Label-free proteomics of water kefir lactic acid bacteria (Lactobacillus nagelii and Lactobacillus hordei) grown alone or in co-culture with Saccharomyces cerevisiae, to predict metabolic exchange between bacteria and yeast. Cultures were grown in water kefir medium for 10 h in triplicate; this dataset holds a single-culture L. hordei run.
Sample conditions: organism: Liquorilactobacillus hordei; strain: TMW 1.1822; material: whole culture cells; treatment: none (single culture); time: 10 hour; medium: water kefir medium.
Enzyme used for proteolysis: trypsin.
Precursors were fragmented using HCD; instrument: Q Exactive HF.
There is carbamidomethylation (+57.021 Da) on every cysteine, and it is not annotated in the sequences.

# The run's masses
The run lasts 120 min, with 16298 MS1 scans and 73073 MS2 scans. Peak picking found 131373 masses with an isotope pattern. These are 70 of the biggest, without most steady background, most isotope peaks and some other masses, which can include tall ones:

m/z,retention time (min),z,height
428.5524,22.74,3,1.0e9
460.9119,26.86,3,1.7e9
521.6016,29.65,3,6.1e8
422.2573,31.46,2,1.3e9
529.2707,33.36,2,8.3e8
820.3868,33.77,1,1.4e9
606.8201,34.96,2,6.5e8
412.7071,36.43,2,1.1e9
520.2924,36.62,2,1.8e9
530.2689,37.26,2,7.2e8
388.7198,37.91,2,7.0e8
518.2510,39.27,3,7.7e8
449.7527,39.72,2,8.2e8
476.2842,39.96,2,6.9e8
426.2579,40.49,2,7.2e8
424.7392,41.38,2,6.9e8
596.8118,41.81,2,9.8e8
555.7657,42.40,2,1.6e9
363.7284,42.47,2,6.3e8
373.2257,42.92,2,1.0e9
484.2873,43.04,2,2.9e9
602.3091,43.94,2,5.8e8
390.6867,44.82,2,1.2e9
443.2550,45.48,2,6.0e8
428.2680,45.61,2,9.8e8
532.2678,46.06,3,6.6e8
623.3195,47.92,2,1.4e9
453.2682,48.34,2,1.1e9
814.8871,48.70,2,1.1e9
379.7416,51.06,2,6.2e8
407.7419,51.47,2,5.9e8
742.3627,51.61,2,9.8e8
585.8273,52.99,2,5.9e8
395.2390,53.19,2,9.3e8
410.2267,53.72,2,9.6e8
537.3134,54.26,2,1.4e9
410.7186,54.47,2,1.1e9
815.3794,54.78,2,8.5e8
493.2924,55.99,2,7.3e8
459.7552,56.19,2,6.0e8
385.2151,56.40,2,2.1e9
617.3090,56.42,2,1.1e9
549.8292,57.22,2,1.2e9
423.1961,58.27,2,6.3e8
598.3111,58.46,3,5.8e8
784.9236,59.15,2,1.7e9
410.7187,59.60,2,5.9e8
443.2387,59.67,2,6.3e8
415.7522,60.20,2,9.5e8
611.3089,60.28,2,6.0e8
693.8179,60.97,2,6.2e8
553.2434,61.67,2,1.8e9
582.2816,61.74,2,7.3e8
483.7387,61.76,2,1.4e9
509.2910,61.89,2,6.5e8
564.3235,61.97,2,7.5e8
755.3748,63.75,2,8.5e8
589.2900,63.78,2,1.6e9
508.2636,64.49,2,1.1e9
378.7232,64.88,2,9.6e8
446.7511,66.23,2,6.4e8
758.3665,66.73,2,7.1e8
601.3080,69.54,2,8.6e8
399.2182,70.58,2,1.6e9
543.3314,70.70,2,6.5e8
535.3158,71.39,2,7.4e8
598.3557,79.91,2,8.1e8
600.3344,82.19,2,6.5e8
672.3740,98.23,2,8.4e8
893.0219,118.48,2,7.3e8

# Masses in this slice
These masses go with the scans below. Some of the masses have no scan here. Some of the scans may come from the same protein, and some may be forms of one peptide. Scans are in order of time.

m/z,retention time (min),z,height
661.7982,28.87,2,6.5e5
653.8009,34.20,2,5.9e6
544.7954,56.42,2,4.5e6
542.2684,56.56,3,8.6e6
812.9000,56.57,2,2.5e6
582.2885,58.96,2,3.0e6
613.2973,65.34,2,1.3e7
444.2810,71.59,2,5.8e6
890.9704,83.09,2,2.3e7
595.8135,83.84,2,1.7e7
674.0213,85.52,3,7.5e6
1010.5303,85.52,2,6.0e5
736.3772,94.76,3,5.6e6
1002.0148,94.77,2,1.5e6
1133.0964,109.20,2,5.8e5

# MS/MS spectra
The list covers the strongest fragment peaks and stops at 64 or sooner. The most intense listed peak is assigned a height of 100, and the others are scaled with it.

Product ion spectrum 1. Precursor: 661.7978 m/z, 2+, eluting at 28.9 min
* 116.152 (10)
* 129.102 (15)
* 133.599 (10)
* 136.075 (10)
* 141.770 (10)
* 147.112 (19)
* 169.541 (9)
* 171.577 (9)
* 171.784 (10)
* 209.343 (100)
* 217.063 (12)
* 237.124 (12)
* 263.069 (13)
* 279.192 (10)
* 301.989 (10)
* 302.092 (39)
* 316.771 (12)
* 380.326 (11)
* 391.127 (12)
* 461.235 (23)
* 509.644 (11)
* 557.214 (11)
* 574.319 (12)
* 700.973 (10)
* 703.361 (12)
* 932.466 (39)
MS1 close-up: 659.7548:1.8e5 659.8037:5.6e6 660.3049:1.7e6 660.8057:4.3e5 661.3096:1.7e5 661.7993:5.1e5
Plausible peptides:
1. M[Oxidation]DQTQELNAEK	confident, 99%
Peak assignments: 147.11 is y1, 461.24 is y4, 574.32 is y5, 703.36 is y6, 932.47 is y8, 263.07 is b2, 391.13 is b3, 129.10 is y1-H2O

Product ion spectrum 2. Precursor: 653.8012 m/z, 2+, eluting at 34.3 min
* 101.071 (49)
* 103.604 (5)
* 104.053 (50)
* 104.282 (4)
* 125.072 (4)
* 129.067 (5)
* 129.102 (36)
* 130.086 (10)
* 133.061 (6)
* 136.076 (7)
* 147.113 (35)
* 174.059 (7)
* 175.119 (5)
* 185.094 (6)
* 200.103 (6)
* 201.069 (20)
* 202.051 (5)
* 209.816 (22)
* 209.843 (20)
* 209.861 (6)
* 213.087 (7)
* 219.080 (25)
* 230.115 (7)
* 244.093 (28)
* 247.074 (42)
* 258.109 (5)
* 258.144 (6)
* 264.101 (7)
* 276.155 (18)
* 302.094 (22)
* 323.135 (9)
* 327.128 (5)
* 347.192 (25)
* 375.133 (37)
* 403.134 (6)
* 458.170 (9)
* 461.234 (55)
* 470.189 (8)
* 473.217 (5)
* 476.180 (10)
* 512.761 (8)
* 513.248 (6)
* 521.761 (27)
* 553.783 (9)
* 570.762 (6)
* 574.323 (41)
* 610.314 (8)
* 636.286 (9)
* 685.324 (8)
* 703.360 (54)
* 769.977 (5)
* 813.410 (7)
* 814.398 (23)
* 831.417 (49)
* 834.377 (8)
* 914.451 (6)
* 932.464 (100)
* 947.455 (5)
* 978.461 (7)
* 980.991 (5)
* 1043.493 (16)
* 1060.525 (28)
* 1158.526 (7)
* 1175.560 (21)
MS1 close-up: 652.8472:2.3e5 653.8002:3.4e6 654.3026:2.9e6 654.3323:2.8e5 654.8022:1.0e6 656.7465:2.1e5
Compared with scan 1, the neutral mass is about 15.99 Da lighter. Shared peaks include scan 1's y1, y4, y5, y6 and y8. Moved by the same mass: scan 1's b2 to 247.07, b3 to 375.13.
Plausible peptides:
1. MDQTQELNAEK	confident, 99%
Peak assignments: 147.11 is y1, 276.16 is y2, 347.19 is y3, 461.23 is y4, 574.32 is y5, 703.36 is y6, 831.42 is y7, 932.46 is y8, 1060.53 is y9, 1175.56 is y10, 247.07 is b2, 375.13 is b3, 476.18 is b4, 129.10 is y1-H2O, 130.09 is y1-NH3, 258.14 is y2-H2O, 813.41 is y7-H2O, 814.40 is y7-NH3, 914.45 is y8-H2O, 1043.49 is y9-NH3, 521.76 is y9-H2O^2, 1158.53 is y10-NH3, 458.17 is b4-H2O, 219.08 is a2, 230.12 is internal QT, 244.09 is internal DQ, 258.11 is internal QE, 101.07 is Q immonium, 104.05 is M immonium

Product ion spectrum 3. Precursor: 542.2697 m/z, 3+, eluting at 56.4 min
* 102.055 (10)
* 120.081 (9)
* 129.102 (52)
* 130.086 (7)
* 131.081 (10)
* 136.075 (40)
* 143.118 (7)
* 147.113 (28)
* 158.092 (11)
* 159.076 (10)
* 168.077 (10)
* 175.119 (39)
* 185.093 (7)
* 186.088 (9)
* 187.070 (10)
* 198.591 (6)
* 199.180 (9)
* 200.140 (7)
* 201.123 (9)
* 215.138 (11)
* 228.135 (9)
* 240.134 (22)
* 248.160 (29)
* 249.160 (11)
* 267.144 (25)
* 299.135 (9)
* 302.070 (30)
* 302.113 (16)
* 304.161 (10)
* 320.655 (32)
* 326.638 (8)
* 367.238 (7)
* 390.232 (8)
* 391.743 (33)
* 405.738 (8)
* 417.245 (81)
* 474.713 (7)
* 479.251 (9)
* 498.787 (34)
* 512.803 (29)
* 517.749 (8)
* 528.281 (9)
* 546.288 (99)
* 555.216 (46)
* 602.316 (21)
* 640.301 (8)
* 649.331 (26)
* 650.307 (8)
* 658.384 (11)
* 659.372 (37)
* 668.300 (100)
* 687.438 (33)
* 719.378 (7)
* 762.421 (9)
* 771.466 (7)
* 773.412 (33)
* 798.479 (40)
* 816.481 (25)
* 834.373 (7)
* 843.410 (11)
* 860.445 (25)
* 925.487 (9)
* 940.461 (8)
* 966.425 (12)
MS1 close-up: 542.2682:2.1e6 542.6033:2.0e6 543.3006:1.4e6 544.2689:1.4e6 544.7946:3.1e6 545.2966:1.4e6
Plausible peptides:
1. SSEHNLPSNLELER	confident, 99%
Peak assignments: 175.12 is y1, 304.16 is y2, 417.25 is y3, 546.29 is y4, 659.37 is y5, 773.41 is y6, 860.45 is y7, 479.25 is y8^2, 555.22 is b5, 668.30 is b6, 966.43 is b9, 158.09 is y1-NH3, 528.28 is y4-H2O, 834.37 is b8-H2O, 474.71 is b9-H2O^2, 640.30 is a6, 185.09 is internal PS, 200.14 is internal NL-CO, 228.14 is internal NL, 299.14 is internal PSN, 102.06 is E immonium

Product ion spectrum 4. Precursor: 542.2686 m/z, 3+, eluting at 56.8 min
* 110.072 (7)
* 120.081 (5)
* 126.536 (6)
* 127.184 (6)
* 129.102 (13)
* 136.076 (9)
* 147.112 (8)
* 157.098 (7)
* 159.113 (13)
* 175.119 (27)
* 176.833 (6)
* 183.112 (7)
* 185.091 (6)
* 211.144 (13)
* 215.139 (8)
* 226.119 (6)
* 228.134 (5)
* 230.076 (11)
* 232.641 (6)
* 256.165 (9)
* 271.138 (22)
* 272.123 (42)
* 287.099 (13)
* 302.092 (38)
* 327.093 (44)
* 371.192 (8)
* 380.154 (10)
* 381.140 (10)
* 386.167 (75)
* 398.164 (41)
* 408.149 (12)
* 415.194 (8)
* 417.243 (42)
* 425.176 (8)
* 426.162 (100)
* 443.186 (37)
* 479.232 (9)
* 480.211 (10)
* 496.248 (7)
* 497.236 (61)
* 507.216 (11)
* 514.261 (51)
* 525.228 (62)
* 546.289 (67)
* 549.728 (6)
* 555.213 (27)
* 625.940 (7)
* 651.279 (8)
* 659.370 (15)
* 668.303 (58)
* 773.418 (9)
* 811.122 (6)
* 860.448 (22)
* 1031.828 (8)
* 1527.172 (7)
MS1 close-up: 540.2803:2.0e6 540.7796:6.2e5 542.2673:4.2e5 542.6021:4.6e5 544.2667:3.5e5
Same precursor as scan 3 and at about the same time. The peaks in common include that scan's b5, b6, y1, y3, y4, y5, y6 and y7.
Plausible peptides:
1. SSEHNLPSNLELER	confident, 99%
Peak assignments: 175.12 is y1, 417.24 is y3, 546.29 is y4, 659.37 is y5, 773.42 is y6, 860.45 is y7, 555.21 is b5, 668.30 is b6, 651.28 is b6-NH3, 110.07 is H immonium

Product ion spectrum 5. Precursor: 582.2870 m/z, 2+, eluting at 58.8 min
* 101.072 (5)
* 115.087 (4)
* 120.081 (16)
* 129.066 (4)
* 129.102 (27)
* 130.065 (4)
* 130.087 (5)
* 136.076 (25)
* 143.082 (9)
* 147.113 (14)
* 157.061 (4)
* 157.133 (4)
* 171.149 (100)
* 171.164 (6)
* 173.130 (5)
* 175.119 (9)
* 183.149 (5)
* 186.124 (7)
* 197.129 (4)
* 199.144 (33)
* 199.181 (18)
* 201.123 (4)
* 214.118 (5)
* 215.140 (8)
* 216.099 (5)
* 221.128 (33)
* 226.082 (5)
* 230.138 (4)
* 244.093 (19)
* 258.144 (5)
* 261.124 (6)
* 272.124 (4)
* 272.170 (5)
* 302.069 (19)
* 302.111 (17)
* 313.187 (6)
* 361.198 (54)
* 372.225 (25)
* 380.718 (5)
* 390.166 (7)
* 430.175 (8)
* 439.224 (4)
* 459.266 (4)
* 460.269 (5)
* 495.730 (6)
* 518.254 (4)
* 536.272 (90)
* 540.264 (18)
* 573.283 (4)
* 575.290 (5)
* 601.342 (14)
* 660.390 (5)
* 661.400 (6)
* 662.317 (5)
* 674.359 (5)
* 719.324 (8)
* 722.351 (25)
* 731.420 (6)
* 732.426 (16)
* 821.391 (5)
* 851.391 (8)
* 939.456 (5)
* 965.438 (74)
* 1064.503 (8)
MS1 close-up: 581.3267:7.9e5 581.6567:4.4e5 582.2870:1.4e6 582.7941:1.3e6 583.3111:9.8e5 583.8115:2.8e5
Plausible peptides:
1. VVNEWPYEK	confident, 99%
Peak assignments: 147.11 is y1, 536.27 is y4, 722.35 is y5, 851.39 is y6, 965.44 is y7, 1064.50 is y8, 199.14 is b2, 313.19 is b3, 129.10 is y1-H2O, 130.09 is y1-NH3, 258.14 is y2-H2O, 171.15 is a2, 573.28 is prec-H2O^2, 186.12 is internal VN-CO, 214.12 is internal VN, 216.10 is internal NE-CO, 226.08 is internal NE-H2O, 244.09 is internal NE, 261.12 is internal PY, 390.17 is internal PYE, 430.18 is internal NEW, 136.08 is Y immonium

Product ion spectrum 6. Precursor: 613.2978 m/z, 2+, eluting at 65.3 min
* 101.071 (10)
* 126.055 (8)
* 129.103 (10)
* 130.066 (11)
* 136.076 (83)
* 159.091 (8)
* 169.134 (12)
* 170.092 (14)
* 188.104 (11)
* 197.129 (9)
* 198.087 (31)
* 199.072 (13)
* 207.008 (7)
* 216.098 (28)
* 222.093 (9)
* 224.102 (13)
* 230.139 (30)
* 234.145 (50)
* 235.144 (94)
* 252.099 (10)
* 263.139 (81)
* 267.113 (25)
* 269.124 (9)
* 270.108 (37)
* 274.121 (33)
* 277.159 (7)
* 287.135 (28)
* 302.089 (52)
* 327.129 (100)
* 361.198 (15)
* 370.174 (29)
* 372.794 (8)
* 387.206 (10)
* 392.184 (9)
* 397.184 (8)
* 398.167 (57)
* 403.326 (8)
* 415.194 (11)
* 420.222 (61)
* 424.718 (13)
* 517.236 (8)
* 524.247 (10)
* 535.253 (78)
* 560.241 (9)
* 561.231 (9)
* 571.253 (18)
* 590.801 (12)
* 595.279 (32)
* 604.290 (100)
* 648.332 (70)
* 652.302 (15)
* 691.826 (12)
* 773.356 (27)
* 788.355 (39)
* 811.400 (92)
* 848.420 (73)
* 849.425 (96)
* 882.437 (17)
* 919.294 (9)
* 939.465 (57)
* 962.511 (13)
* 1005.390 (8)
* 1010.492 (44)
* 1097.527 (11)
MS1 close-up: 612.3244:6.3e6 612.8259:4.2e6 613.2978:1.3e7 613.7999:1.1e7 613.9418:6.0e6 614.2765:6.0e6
Plausible peptides:
1. QSAGAYIDWSK	confident, 99%
Peak assignments: 234.15 is y2, 420.22 is y3, 535.25 is y4, 648.33 is y5, 811.40 is y6, 882.44 is y7, 939.47 is y8, 1010.49 is y9, 1097.53 is y10, 216.10 is b2, 287.14 is b3, 415.19 is b5, 129.10 is y1-H2O, 517.24 is y4-H2O, 198.09 is b2-H2O, 199.07 is b2-NH3, 269.12 is b3-H2O, 270.11 is b3-NH3, 327.13 is b4-NH3, 397.18 is b5-H2O, 398.17 is b5-NH3, 560.24 is b6-H2O, 561.23 is b6-NH3, 788.36 is b8-H2O, 101.07 is a1, 188.10 is a2, 604.29 is prec-H2O^2, 274.12 is internal WS, 392.18 is internal YID, 136.08 is Y immonium, 159.09 is W immonium

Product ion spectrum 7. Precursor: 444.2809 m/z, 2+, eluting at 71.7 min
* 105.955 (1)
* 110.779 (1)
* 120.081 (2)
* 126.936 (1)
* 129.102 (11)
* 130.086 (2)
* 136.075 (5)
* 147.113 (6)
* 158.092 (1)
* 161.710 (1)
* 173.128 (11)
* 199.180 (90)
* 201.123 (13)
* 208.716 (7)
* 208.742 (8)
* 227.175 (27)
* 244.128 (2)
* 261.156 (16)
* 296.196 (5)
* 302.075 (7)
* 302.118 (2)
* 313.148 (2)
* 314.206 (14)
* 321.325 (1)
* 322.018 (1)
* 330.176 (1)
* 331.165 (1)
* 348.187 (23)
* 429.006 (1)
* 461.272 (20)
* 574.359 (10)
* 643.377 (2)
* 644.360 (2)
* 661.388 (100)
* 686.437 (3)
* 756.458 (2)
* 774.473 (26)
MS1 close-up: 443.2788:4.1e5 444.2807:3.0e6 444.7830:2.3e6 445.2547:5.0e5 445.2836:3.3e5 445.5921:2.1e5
Plausible peptides:
1. ILSLLSNK	confident, 99%
Peak assignments: 147.11 is y1, 261.16 is y2, 348.19 is y3, 461.27 is y4, 574.36 is y5, 661.39 is y6, 774.47 is y7, 227.18 is b2, 314.21 is b3, 129.10 is y1-H2O, 130.09 is y1-NH3, 244.13 is y2-NH3, 330.18 is y3-H2O, 331.17 is y3-NH3, 643.38 is y6-H2O, 644.36 is y6-NH3, 756.46 is y7-H2O, 296.20 is b3-H2O, 199.18 is a2, 173.13 is internal LS-CO, 201.12 is internal LS

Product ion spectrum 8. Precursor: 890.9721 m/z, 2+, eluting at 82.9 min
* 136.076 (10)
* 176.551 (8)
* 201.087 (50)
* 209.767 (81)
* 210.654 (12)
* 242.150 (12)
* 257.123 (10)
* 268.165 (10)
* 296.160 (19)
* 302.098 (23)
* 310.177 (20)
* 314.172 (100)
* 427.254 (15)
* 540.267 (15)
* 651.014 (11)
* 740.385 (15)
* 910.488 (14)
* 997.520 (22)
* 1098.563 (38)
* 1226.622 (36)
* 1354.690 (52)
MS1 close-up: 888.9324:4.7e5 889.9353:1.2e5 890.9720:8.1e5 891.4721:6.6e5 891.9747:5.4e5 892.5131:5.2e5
Plausible peptides:
1. EALIQQTSGLSLTEYK	confident, 99%
Peak assignments: 310.18 is y2, 540.27 is y4, 740.39 is y6, 910.49 is y8, 997.52 is y9, 1098.56 is y10, 1226.62 is y11, 1354.69 is y12, 201.09 is b2, 314.17 is b3, 427.25 is b4, 296.16 is b3-H2O, 242.15 is internal IQ, 257.12 is internal QQ, 136.08 is Y immonium

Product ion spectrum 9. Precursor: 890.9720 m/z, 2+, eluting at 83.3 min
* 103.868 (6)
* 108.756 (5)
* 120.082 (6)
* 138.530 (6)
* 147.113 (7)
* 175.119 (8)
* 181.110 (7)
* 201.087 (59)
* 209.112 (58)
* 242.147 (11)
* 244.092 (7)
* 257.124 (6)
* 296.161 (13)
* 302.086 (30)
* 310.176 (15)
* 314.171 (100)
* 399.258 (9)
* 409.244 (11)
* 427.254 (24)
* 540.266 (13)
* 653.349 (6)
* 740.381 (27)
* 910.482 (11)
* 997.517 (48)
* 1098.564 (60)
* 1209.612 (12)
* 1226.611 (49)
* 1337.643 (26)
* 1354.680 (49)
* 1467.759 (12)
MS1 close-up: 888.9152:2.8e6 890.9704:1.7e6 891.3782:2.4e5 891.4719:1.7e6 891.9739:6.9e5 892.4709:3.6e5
Same precursor as scan 8 and at about the same time. Shared peaks include scan 8's b4, y2, y4, y6, y8, y9, y10 and y12.
Plausible peptides:
1. EALIQQTSGLSLTEYK	confident, 99%
Peak assignments: 147.11 is y1, 310.18 is y2, 540.27 is y4, 653.35 is y5, 740.38 is y6, 910.48 is y8, 997.52 is y9, 1098.56 is y10, 1354.68 is y12, 1467.76 is y13, 201.09 is b2, 314.17 is b3, 427.25 is b4, 1337.64 is y12-NH3, 296.16 is b3-H2O, 409.24 is b4-H2O, 399.26 is a4, 242.15 is internal IQ, 257.12 is internal QQ

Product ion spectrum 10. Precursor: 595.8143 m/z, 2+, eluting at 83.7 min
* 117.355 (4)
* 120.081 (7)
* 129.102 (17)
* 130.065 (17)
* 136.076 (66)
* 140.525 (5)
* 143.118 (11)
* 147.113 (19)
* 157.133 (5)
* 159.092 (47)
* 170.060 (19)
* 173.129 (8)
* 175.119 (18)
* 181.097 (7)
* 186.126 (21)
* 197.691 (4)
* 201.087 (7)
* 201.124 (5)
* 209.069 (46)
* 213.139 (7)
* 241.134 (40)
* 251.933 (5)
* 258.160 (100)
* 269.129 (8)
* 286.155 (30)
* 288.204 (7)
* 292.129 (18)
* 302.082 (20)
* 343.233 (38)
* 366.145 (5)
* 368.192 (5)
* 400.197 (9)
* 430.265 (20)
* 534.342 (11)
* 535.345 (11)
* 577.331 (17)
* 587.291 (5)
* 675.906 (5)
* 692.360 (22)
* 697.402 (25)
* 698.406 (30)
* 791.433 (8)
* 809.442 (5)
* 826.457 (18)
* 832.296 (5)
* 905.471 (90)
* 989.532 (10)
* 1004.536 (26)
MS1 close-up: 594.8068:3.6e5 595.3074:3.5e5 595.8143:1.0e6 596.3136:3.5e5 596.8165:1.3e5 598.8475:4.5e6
Plausible peptides:
1. WVNVDFSPVK	confident, 99%
Peak assignments: 147.11 is y1, 343.23 is y3, 430.27 is y4, 577.33 is y5, 692.36 is y6, 791.43 is y7, 905.47 is y8, 1004.54 is y9, 286.16 is b2, 400.20 is b3, 129.10 is y1-H2O, 258.16 is a2, 120.08 is F immonium, 159.09 is W immonium

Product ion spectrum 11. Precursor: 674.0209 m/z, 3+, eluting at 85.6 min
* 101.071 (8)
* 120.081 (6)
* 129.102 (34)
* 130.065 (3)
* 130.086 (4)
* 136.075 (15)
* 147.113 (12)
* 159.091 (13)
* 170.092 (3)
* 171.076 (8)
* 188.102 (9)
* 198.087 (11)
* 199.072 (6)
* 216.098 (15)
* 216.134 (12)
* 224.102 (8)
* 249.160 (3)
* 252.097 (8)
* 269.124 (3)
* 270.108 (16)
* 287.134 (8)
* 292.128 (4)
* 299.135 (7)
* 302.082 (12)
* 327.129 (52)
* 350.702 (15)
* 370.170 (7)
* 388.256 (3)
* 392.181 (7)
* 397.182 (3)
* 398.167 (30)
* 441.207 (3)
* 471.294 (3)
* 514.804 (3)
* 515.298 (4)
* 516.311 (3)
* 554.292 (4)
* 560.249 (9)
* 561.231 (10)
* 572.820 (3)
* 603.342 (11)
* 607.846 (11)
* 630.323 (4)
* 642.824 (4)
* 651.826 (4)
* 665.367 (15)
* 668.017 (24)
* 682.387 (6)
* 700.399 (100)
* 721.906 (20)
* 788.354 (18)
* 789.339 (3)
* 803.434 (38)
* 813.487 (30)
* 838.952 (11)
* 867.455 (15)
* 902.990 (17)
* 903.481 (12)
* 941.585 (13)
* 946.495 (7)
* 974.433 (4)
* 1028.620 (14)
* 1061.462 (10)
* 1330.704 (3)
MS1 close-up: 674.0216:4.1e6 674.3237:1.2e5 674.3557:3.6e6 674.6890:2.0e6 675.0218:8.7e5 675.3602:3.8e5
Relative to scan 6, this peptide measures about 794.46 Da heavier. Recurring here: that scan's b2 and b3. Moved by the same mass: that scan's y2 to 1028.62 (y11 here).
Plausible peptides:
1. QSAGAYIDWSKLPSGAAGIK	confident, 99%
Peak assignments: 147.11 is y1, 388.26 is y4, 516.31 is y6, 603.34 is y7, 700.40 is y8, 350.70 is y8^2, 813.49 is y9, 941.59 is y10, 471.29 is y10^2, 1028.62 is y11, 514.80 is y11^2, 607.85 is y12^2, 665.37 is y13^2, 721.91 is y14^2, 803.43 is y15^2, 838.95 is y16^2, 867.46 is y17^2, 902.99 is y18^2, 946.50 is y19^2, 216.10 is b2, 287.13 is b3, 129.10 is y1-H2O, 130.09 is y1-NH3, 682.39 is y8-H2O, 198.09 is b2-H2O, 199.07 is b2-NH3, 269.12 is b3-H2O, 270.11 is b3-NH3, 327.13 is b4-NH3, 397.18 is b5-H2O, 398.17 is b5-NH3, 560.25 is b6-H2O, 561.23 is b6-NH3, 788.35 is b8-H2O, 789.34 is b8-NH3, 974.43 is b9-H2O, 1061.46 is b10-H2O, 651.83 is b12-H2O^2, 101.07 is a1, 188.10 is a2, 668.02 is prec-H2O^3, 216.13 is internal SK, 292.13 is internal GAY, 392.18 is internal YID, 441.21 is internal PSGAAG, 515.30 is internal WSKL, 136.08 is Y immonium, 159.09 is W immonium

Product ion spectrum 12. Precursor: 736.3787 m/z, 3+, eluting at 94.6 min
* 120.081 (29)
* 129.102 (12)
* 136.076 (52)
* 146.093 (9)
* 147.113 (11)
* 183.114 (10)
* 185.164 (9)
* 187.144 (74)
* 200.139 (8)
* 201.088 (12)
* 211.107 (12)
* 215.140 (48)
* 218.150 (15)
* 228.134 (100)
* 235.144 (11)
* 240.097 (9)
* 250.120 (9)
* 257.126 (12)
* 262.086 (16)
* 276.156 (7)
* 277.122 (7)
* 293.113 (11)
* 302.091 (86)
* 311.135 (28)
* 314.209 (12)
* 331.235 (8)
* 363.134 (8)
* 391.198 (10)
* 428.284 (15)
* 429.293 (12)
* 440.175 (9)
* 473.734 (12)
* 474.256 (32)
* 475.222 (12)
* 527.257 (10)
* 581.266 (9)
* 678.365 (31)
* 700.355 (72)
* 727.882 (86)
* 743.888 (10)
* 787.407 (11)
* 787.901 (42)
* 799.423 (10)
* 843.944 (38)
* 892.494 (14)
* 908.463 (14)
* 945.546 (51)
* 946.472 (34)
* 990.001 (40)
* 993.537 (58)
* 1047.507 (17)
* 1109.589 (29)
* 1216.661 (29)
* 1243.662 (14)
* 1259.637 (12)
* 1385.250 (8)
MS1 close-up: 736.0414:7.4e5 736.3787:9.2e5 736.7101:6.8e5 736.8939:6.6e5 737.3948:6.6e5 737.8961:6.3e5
Plausible peptides:
1. INYELSDQHITTIFEQVR at M+1	confident, 99%
Peak assignments: 678.37 is y5, 892.49 is y7, 993.54 is y8, 743.89 is y12^2, 787.41 is y13^2, 843.94 is y14^2, 908.46 is y15^2, 990.00 is y16^2, 228.13 is b2, 391.20 is b3, 211.11 is b2-NH3, 200.14 is a2, 120.08 is F immonium, 136.08 is Y immonium

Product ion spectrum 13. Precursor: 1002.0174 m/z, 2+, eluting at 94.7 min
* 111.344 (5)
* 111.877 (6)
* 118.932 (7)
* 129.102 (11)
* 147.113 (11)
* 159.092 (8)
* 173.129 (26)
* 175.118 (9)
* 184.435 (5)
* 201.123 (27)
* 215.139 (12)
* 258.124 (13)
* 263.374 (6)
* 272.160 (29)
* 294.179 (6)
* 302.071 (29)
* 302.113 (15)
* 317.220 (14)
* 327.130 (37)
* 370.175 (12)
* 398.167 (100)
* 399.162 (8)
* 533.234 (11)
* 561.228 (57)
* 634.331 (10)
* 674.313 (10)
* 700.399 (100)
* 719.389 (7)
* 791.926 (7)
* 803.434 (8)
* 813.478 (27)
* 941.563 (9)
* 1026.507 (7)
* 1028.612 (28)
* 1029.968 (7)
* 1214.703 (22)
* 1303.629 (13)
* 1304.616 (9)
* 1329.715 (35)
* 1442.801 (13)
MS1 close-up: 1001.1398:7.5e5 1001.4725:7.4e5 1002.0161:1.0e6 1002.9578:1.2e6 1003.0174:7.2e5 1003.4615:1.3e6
Against scan 11, this peptide measures about 17.02 Da lighter. Shared peaks include that scan's y1, y8, y9, y11 and y15^2.
Plausible peptides:
1. [Gln->pyro-Glu]-QSAGAYIDWSKLPSGAAGIK	confident, 99%
Peak assignments: 147.11 is y1, 317.22 is y3, 700.40 is y8, 813.48 is y9, 1028.61 is y11, 1329.72 is y13, 1442.80 is y14, 803.43 is y15^2, 327.13 is b4, 398.17 is b5, 561.23 is b6, 674.31 is b7, 1303.63 is b12, 129.10 is y1-H2O, 370.18 is a5, 533.23 is a6, 302.11 is internal DW, 159.09 is W immonium

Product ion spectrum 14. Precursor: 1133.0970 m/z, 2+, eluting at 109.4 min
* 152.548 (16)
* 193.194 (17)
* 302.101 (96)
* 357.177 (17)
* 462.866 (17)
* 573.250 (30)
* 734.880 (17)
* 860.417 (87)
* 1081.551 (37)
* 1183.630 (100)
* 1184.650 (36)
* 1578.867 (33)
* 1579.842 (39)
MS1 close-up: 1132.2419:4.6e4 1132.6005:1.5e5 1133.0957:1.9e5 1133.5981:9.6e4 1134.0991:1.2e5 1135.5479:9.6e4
Plausible peptides:
1. SEIQDLPQGLPIIPDEFQPK at M+1	possible, 60%
Peak assignments: 860.42 is y7, 1183.63 is y10, 1578.87 is y14, 573.25 is b5, 1081.55 is b10, 357.18 is internal IQD

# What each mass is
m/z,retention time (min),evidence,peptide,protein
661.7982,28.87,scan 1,M[Oxidation]DQTQELNAEK,rsmH
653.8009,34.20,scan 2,MDQTQELNAEK,rsmH
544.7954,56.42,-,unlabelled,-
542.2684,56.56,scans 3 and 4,SSEHNLPSNLELER,Transcriptional regulator (A0A3Q8CEN1)
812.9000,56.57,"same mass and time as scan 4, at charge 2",SSEHNLPSNLELER,Transcriptional regulator (A0A3Q8CEN1)
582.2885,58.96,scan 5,VVNEWPYEK,rsmH
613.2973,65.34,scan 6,QSAGAYIDWSK,PTS mannose family transporter subunit IID (A0A3S6QRF2)
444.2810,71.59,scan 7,ILSLLSNK,Transcriptional regulator (A0A3Q8CEN1)
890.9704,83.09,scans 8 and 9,EALIQQTSGLSLTEYK,PTS mannose family transporter subunit IID (A0A3S6QRF2)
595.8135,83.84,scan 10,WVNVDFSPVK,PTS mannose family transporter subunit IID (A0A3S6QRF2)
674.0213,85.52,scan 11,QSAGAYIDWSKLPSGAAGIK,PTS mannose family transporter subunit IID (A0A3S6QRF2)
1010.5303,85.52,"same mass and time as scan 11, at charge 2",QSAGAYIDWSKLPSGAAGIK,PTS mannose family transporter subunit IID (A0A3S6QRF2)
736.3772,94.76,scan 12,INYELSDQHITTIFEQVR at M+1,Transcriptional regulator (A0A3Q8CEN1)
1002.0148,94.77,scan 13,[Gln->pyro-Glu]-QSAGAYIDWSKLPSGAAGIK,PTS mannose family transporter subunit IID (A0A3S6QRF2)
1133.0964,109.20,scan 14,SEIQDLPQGLPIIPDEFQPK at M+1 (uncertain),"rsmH, if the peptide is right"

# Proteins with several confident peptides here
- Scans 1, 2 and 5: 2 peptides of Ribosomal RNA small subunit methyltransferase H (rsmH, A0A3Q8CXS2, Liquorilactobacillus hordei). These scans cover residues 131-150 of its 316 residues. Scan 14 may belong here too.
- Scans 3, 4, 7 and 12: 3 peptides of Transcriptional regulator (BSQ49_11390, A0A3Q8CEN1, Liquorilactobacillus hordei). These scans cover residues 4-17, 33-40 and 80-97 of its 105 residues.
- Scans 6, 8, 9, 10, 11 and 13: 4 peptides of PTS mannose family transporter subunit IID (BSQ49_11155, A0A3S6QRF2, Liquorilactobacillus hordei). These scans cover residues 200-209 and 215-250 of its 304 residues.